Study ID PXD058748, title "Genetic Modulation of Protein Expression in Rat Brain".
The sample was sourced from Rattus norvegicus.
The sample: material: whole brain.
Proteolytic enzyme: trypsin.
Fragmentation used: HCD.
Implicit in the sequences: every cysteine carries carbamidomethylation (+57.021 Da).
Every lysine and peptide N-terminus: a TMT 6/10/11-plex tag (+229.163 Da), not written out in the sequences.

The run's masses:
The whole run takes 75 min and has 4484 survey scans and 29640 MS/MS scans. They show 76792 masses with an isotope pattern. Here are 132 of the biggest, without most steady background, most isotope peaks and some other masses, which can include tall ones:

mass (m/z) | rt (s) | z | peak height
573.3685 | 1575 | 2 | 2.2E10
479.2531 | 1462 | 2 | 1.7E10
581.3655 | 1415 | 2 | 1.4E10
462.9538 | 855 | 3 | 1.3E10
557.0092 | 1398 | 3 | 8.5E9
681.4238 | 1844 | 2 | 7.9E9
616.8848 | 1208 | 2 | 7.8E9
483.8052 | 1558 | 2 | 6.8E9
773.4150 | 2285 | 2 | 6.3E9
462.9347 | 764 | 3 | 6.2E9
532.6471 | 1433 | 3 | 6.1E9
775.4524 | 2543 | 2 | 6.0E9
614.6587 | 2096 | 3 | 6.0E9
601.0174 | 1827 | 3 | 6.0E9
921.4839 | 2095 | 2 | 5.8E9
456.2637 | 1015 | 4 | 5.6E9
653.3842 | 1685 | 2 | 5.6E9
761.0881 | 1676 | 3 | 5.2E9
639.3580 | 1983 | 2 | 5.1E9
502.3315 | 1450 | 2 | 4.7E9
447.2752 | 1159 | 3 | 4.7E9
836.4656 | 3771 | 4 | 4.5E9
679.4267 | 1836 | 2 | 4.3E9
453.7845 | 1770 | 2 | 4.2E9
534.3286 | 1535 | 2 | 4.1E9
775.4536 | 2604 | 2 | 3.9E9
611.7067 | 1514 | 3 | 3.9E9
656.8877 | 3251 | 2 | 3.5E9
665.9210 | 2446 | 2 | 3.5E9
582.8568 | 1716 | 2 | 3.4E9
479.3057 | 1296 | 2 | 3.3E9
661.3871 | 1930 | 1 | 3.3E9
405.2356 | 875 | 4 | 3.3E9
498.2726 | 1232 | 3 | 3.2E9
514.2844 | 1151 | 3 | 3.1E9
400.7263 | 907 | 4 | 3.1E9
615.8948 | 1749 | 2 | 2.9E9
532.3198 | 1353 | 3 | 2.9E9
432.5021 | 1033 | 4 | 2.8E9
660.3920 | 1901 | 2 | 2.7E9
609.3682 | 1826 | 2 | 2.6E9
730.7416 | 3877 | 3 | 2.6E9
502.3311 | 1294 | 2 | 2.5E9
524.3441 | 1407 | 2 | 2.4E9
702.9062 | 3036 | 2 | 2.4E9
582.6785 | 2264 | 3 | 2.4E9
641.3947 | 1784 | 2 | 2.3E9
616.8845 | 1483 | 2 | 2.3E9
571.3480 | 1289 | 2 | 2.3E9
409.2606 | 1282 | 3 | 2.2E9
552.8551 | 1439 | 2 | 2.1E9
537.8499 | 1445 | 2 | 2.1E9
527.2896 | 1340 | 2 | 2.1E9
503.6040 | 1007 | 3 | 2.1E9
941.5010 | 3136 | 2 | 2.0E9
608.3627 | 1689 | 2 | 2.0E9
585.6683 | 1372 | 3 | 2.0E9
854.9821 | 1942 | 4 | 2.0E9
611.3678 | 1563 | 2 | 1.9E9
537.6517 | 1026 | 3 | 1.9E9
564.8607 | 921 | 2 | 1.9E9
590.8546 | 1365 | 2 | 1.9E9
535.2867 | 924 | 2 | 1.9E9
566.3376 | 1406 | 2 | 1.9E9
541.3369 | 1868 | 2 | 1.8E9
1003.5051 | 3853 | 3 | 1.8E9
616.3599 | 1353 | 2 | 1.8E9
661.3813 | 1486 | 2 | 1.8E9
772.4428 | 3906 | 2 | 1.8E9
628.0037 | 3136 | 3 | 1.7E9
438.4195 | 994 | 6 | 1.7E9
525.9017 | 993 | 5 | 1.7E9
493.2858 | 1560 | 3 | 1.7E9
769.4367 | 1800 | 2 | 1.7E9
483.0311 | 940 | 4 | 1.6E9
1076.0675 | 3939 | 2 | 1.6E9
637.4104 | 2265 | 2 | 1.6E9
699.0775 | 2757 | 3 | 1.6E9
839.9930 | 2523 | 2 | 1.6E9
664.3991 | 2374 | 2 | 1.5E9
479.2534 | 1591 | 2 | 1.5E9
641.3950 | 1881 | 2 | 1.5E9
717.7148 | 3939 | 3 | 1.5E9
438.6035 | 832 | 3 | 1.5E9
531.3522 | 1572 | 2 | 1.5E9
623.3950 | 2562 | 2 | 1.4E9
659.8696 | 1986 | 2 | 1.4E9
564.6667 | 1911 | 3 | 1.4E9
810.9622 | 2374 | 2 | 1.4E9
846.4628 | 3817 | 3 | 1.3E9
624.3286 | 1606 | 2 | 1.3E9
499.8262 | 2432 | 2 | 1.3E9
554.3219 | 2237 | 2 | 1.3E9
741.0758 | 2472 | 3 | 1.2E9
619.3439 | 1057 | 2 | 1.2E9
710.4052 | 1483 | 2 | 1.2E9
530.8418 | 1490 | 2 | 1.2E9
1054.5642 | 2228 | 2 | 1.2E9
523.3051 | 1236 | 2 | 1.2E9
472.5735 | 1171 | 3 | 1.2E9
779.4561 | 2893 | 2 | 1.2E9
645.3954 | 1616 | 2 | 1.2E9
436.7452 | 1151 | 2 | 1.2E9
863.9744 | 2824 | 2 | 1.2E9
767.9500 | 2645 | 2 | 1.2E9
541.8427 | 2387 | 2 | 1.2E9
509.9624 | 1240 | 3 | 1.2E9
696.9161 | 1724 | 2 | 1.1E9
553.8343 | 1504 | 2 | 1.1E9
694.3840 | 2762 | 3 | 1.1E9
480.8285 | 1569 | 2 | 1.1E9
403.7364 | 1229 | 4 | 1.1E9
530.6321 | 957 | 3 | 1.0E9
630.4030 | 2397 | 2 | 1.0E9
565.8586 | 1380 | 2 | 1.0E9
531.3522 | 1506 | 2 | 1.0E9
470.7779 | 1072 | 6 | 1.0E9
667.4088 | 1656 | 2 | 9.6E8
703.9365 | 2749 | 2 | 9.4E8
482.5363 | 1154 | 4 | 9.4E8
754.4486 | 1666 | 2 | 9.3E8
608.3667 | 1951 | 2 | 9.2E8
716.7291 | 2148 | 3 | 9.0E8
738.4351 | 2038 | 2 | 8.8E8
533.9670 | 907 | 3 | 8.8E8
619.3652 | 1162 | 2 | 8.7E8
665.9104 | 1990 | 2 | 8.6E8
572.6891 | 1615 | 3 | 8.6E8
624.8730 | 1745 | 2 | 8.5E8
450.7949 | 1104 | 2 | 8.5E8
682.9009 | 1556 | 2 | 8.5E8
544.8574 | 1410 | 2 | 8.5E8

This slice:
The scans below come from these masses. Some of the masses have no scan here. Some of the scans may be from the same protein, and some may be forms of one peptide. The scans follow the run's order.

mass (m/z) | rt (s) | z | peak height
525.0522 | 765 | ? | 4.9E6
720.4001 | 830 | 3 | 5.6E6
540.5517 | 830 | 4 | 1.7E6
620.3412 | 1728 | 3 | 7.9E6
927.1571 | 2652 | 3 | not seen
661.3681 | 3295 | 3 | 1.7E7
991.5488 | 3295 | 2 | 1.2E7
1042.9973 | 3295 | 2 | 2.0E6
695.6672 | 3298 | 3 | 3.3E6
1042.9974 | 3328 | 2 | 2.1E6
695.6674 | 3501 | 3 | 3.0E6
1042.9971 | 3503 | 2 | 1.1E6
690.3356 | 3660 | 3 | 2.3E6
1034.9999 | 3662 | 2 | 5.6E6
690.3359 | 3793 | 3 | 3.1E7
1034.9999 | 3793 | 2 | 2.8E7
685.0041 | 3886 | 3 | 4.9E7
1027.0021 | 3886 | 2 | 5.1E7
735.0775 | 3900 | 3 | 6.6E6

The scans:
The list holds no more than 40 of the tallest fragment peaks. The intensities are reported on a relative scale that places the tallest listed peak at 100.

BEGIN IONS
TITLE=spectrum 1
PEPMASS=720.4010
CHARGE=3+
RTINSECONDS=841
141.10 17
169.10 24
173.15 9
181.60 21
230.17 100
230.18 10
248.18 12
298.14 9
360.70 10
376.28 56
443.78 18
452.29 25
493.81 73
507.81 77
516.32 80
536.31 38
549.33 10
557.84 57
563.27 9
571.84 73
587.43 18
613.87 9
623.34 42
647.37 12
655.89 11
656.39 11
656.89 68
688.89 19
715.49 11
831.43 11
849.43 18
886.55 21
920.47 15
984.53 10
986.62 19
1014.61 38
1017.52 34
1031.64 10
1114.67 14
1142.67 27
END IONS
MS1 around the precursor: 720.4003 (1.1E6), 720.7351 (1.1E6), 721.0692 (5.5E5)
Annotation:
376.28: y1
536.31: y2
623.34: y3
360.70: y4^2
849.43: y5
920.47: y6
1017.52: y7
587.43: b1
715.49: b3
886.55: b6
443.78: b6^2
1014.61: b7
507.81: b7^2
1142.67: b8
571.84: b8^2
655.89: b10^2
831.43: y5-18
647.37: b10-17^2
986.62: a7
1114.67: a8
141.10: internal PA-28
169.10: internal PA
298.14: internal PAE
230.17: intact tag
656.39: b10^2 13C
Match: KGAGGGQQPAEPSCK (99%)
Source protein: Alpha-2A adrenergic receptor (Adra2a, P22909)

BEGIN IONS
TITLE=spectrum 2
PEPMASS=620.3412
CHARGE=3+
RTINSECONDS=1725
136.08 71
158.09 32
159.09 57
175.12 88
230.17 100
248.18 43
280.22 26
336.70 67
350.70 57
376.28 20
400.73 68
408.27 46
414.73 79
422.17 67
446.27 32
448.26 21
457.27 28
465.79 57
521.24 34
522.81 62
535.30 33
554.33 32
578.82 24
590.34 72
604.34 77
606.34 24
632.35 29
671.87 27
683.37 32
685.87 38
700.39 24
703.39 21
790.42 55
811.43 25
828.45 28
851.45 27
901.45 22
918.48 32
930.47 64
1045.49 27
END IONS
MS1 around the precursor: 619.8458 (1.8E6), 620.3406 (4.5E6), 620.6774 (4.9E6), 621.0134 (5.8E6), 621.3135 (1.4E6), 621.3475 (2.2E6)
Annotation:
175.12: y1
446.27: y4
632.35: y5
703.39: y6
790.42: y7
918.48: y8
700.39: b4
350.70: b4^2
828.45: b5
414.73: b5^2
535.30: b7^2
578.82: b8^2
158.09: y1-17
901.45: y8-17
554.33: b3-17
683.37: b4-17
811.43: b5-17
159.09: imm(W)
230.17: intact tag
Match: RGQEQLQSAWTGLR (99%)
Source protein: Spectrin, beta, non-erythrocytic 4 (Sptbn4, A0A0G2K677)

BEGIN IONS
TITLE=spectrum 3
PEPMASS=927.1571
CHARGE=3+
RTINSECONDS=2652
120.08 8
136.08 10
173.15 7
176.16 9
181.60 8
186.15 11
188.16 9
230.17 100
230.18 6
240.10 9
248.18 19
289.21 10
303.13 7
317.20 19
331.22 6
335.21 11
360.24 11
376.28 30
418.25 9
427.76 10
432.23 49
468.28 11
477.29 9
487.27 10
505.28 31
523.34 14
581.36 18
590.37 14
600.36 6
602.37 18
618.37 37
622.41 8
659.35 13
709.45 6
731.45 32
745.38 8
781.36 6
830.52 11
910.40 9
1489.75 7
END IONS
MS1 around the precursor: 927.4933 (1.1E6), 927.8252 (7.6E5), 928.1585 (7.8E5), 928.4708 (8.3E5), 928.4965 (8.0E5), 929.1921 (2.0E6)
Annotation:
376.28: y1
602.37: y3
659.35: y10^2
1489.75: y12
745.38: y12^2
317.20: b1
418.25: b2
505.28: b3
618.37: b4
731.45: b5
830.52: b6
487.27: b3-18
600.36: b4-18
289.21: a1
477.29: a3
590.37: a4
230.17: intact tag
Match: STSILVMLTDGDANTGESRPEK (90%)
Source protein: Inter-alpha-trypsin inhibitor heavy chain H3 (Itih3, Q63416)

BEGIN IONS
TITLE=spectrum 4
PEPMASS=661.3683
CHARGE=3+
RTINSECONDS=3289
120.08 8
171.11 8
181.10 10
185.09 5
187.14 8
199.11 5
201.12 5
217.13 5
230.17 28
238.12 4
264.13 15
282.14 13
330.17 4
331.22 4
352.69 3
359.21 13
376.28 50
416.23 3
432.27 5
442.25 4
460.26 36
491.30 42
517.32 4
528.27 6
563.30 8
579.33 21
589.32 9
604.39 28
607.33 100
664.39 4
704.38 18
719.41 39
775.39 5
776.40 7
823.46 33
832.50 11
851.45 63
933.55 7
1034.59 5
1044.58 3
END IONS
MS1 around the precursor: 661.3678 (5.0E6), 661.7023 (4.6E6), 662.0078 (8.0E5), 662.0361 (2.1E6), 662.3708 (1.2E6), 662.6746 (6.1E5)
Annotation:
376.28: y1
491.30: y2
604.39: y3
719.41: y4
832.50: y5
933.55: y6
1034.59: y7
359.21: b1
460.26: b2
607.33: b3
704.38: b4
851.45: b5
442.25: b2-18
589.32: b3-18
331.22: a1
432.27: a2
579.33: a3
823.46: a5
171.11: internal PT-28
181.10: internal PT-18
199.11: internal PT
330.17: internal TLD
528.27: internal PTTLD
120.08: imm(F)
230.17: intact tag
Match: ETFPFPTTLDIDK (99%)
Source protein: Small membrane A-kinase anchor protein (C9h2orf88, A0ABK0LCK5)

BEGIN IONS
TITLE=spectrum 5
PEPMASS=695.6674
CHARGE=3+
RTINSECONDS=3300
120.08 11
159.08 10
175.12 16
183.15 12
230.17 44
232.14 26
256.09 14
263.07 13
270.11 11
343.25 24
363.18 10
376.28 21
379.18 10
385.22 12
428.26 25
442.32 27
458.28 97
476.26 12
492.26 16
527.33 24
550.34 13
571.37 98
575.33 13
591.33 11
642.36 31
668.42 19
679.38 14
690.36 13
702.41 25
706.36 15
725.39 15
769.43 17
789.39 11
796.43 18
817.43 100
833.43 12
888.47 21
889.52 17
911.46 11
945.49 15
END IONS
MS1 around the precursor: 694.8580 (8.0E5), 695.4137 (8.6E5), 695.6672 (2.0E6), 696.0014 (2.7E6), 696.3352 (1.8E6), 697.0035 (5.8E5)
Annotation:
175.12: y1
232.14: y2
379.18: y3
492.26: y4
591.33: y5
706.36: y6
343.25: b1
458.28: b2
571.37: b3
702.41: b4
817.43: b5
888.47: b6
945.49: b7
428.26: y4-64
527.33: y5-64
642.36: y6-64
789.39: y7-64
159.08: internal GT
263.07: internal M[Oxidation]D
230.17: intact tag
Match: LDLMDAGTDAM[Oxidation]DVLM[Oxidation]GR (99%)
Source protein: Dynamin-1-like protein (Dnm1l, O35303)
Likely interfering peptide: LVPELDTVVPLESSK, charge 3, m/z 695.41; its peaks: y1 376.28, b2 442.32, y3 550.34, b4 668.42, y4 679.38, y6 889.52

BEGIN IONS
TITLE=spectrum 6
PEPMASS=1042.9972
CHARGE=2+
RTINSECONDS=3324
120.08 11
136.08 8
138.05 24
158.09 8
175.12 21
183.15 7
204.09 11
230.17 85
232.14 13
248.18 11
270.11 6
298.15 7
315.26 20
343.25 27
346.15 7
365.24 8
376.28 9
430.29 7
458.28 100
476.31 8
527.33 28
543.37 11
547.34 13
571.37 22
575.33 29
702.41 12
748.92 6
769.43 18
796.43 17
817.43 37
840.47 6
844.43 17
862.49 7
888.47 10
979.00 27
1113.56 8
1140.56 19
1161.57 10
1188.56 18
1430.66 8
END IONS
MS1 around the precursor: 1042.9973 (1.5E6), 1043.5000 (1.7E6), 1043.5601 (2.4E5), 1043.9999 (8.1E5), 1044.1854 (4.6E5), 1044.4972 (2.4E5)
The same neutral mass as scan 5, at another charge and at about the same time. Recurring here: scan 5's b1, b2, b3, b4, b5, b6, y1 and y2.
Annotation:
175.12: y1
232.14: y2
343.25: b1
458.28: b2
571.37: b3
702.41: b4
817.43: b5
888.47: b6
1161.57: b9
158.09: y1-17
527.33: y5-64
1430.66: b12-64
315.26: a1
430.29: a2
543.37: a3
230.17: intact tag
Match: LDLMDAGTDAM[Oxidation]DVLM[Oxidation]GR (99%)
Source protein: Dynamin-1-like protein (Dnm1l, O35303)

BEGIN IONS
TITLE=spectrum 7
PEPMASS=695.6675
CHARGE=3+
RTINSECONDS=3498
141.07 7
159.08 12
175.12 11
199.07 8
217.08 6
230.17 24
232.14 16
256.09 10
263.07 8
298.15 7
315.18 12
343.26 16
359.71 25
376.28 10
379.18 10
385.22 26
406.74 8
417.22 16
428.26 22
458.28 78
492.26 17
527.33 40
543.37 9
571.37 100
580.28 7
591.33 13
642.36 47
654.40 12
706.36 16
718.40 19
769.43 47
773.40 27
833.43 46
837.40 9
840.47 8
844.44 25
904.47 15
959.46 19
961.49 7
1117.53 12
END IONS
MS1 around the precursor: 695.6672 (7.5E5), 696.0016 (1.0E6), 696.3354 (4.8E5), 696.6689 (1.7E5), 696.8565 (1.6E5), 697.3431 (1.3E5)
The same precursor as scan 5, but 3 min later. A modification may sit on another residue here, which would move the fragments between the two sites. Shared peaks include scan 5's b2, b3, y1, y2, y3, y4, y5 and y6.
Annotation:
175.12: y1
232.14: y2
379.18: y3
492.26: y4
591.33: y5
706.36: y6
837.40: y7
343.26: b1
458.28: b2
571.37: b3
718.40: b4
833.43: b5
904.47: b6
961.49: b7
315.18: y3-64
428.26: y4-64
527.33: y5-64
642.36: y6-64
773.40: y7-64
844.44: y8-64
959.46: y9-64
1117.53: y11-64
654.40: b4-64
769.43: b5-64
840.47: b6-64
543.37: a3
141.07: internal GT-18
159.08: internal GT
199.07: internal TD-18
217.08: internal TD
263.07: internal M[Oxidation]D
417.22: internal VLM[Oxidation]G
230.17: intact tag
Match: LDLM[Oxidation]DAGTDAMDVLM[Oxidation]GR (99%)
Source protein: Dynamin-1-like protein (Dnm1l, O35303)

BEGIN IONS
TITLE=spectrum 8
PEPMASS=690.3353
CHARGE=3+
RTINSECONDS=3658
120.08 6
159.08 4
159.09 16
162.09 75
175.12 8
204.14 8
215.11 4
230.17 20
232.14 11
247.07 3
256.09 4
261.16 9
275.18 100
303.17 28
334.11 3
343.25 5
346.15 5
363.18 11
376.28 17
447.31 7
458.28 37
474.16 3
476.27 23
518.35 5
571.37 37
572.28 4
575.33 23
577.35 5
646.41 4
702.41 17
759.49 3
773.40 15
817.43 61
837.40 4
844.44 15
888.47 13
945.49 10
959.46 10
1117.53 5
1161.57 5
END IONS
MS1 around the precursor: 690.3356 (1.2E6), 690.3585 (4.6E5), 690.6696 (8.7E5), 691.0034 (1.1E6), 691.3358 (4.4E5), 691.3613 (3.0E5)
Against scan 6, this peptide measures about 16.00 Da lighter. Recurring here: scan 6's b2, b3, b4, b5, b6, b9, y1 and y2.
Annotation:
175.12: y1
232.14: y2
363.18: y3
476.27: y4
575.33: y5
837.40: y7
343.25: b1
458.28: b2
571.37: b3
702.41: b4
817.43: b5
888.47: b6
945.49: b7
1161.57: b9
215.11: y2-17
346.15: y3-17
773.40: y7-64
844.44: y8-64
959.46: y9-64
1117.53: y11-64
159.08: internal GT
247.07: internal MD
334.11: internal DAM[Oxidation]
230.17: intact tag
Match: LDLMDAGTDAM[Oxidation]DVLMGR (99%)
Source protein: Dynamin-1-like protein (Dnm1l, O35303)

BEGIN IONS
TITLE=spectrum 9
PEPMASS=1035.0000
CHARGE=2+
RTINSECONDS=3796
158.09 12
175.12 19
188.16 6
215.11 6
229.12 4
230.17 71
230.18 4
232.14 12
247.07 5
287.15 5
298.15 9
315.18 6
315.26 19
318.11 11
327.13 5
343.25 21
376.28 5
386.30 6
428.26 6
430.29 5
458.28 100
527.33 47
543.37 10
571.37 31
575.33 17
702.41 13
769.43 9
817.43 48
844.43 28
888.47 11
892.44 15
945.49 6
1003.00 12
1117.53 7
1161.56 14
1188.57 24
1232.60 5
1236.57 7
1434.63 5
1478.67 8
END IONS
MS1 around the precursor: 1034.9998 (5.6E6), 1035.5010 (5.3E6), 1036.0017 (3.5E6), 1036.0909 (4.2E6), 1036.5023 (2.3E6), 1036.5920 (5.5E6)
Same neutral mass as scan 8, in a different charge state, but 2 min later. The peaks in common include that scan's b4, b5, b6, b7, b9, y1, y2 and y5.
Annotation:
175.12: y1
232.14: y2
575.33: y5
343.25: b1
458.28: b2
571.37: b3
702.41: b4
817.43: b5
888.47: b6
945.49: b7
1161.56: b9
1232.60: b10
158.09: y1-17
215.11: y2-17
844.43: y8-64
1117.53: y11-64
1188.57: y12-64
1434.63: y14-64
315.26: a1
430.29: a2
543.37: a3
1003.00: prec-64^2
229.12: internal DL
247.07: internal MD
318.11: internal MDA
230.17: intact tag
Match: LDLMDAGTDAM[Oxidation]DVLMGR (95%) / LDLMDAGTDAMDVLM[Oxidation]GR (5%)
Positional isomers that this scan does not fully resolve.
Source protein: Dynamin-1-like protein (Dnm1l, O35303)

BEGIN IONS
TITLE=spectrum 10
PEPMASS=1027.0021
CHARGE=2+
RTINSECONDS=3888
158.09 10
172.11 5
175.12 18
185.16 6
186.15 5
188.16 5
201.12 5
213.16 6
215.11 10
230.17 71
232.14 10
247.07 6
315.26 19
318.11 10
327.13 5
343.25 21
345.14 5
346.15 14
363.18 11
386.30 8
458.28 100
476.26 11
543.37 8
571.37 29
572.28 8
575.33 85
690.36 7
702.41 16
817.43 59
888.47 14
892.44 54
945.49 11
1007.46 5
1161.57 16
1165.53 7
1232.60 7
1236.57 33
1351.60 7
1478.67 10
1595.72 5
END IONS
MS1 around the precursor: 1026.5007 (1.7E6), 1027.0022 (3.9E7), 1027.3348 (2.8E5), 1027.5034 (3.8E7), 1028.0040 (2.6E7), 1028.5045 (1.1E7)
Relative to scan 8, this peptide measures about 15.99 Da lighter. Shared peaks include that scan's b6, b7, b9, y1, y2, y3, y4 and y5.
Annotation:
175.12: y1
232.14: y2
363.18: y3
476.26: y4
575.33: y5
690.36: y6
892.44: y8
1007.46: y9
1165.53: y11
1236.57: y12
1351.60: y13
1595.72: y15
343.25: b1
458.28: b2
571.37: b3
702.41: b4
817.43: b5
888.47: b6
945.49: b7
1161.57: b9
1232.60: b10
1478.67: b12
158.09: y1-17
215.11: y2-17
346.15: y3-17
315.26: a1
543.37: a3
185.16: internal VL-28
213.16: internal VL
247.07: internal MD
318.11: internal MDA
345.14: internal DAGT
230.17: intact tag
Match: LDLMDAGTDAMDVLMGR (99%)
Source protein: Dynamin-1-like protein (Dnm1l, O35303)

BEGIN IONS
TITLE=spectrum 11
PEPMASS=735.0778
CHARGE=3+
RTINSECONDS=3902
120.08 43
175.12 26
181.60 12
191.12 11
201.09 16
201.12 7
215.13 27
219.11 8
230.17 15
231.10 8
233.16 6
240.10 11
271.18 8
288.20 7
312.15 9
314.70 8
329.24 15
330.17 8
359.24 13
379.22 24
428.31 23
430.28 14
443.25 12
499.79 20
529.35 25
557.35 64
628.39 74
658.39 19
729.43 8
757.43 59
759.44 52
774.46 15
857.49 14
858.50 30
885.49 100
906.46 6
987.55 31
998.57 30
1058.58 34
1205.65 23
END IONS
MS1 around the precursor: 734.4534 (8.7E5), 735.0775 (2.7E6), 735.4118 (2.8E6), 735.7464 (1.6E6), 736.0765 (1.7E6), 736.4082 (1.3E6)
Annotation:
175.12: y1
288.20: y2
359.24: y3
430.28: y4
529.35: y5
658.39: y6
759.44: y7
858.50: y8
987.55: y9
1058.58: y10
1205.65: y11
329.24: b1
428.31: b2
557.35: b3
628.39: b4
757.43: b5
885.49: b6
998.57: b7
271.18: y2-17
729.43: a5
857.49: a6
191.12: internal FA-28
201.09: internal EA
201.12: internal VT
219.11: internal FA
231.10: internal TE
312.15: internal EVT-18
330.17: internal EVT
120.08: imm(F)
230.17: intact tag
Match: VVEAEQLFAEVTEVAALR (99%)
Source protein: Spectrin, beta, non-erythrocytic 4 (Sptbn4, A0A0G2K677)

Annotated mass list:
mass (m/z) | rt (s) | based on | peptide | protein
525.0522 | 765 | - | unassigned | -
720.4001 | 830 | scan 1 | KGAGGGQQPAEPSCK | Adra2a
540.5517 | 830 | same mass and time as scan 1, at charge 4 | KGAGGGQQPAEPSCK | Adra2a
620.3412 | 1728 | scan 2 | RGQEQLQSAWTGLR | Sptbn4
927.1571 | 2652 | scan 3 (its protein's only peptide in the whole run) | STSILVMLTDGDANTGESRPEK | Itih3 (rests on one peptide)
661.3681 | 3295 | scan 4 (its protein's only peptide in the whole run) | ETFPFPTTLDIDK | C9h2orf88 (rests on one peptide)
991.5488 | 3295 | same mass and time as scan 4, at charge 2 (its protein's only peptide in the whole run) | ETFPFPTTLDIDK | C9h2orf88 (rests on one peptide)
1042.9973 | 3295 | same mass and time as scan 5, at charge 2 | LDLMDAGTDAM[Oxidation]DVLM[Oxidation]GR | Dnm1l
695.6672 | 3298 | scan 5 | LDLMDAGTDAM[Oxidation]DVLM[Oxidation]GR | Dnm1l
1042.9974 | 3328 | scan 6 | LDLMDAGTDAM[Oxidation]DVLM[Oxidation]GR | Dnm1l
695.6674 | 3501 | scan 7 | LDLM[Oxidation]DAGTDAMDVLM[Oxidation]GR | Dnm1l
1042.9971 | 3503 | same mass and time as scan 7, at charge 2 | LDLM[Oxidation]DAGTDAMDVLM[Oxidation]GR | Dnm1l
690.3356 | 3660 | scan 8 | LDLMDAGTDAM[Oxidation]DVLMGR | Dnm1l
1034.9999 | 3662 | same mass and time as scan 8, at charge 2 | LDLMDAGTDAM[Oxidation]DVLMGR | Dnm1l
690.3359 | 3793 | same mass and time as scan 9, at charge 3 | LDLMDAGTDAM[Oxidation]DVLMGR (site uncertain) | Dnm1l
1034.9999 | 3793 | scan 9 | LDLMDAGTDAM[Oxidation]DVLMGR (site uncertain) | Dnm1l
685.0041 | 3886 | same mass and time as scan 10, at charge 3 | LDLMDAGTDAMDVLMGR | Dnm1l
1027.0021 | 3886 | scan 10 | LDLMDAGTDAMDVLMGR | Dnm1l
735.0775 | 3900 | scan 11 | VVEAEQLFAEVTEVAALR | Sptbn4

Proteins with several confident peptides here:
- Scans 2 and 11: 2 peptides of Spectrin, beta, non-erythrocytic 4 (Sptbn4, A0A0G2K677). These scans cover residues 900-917 and 1638-1651 of its 2609 residues.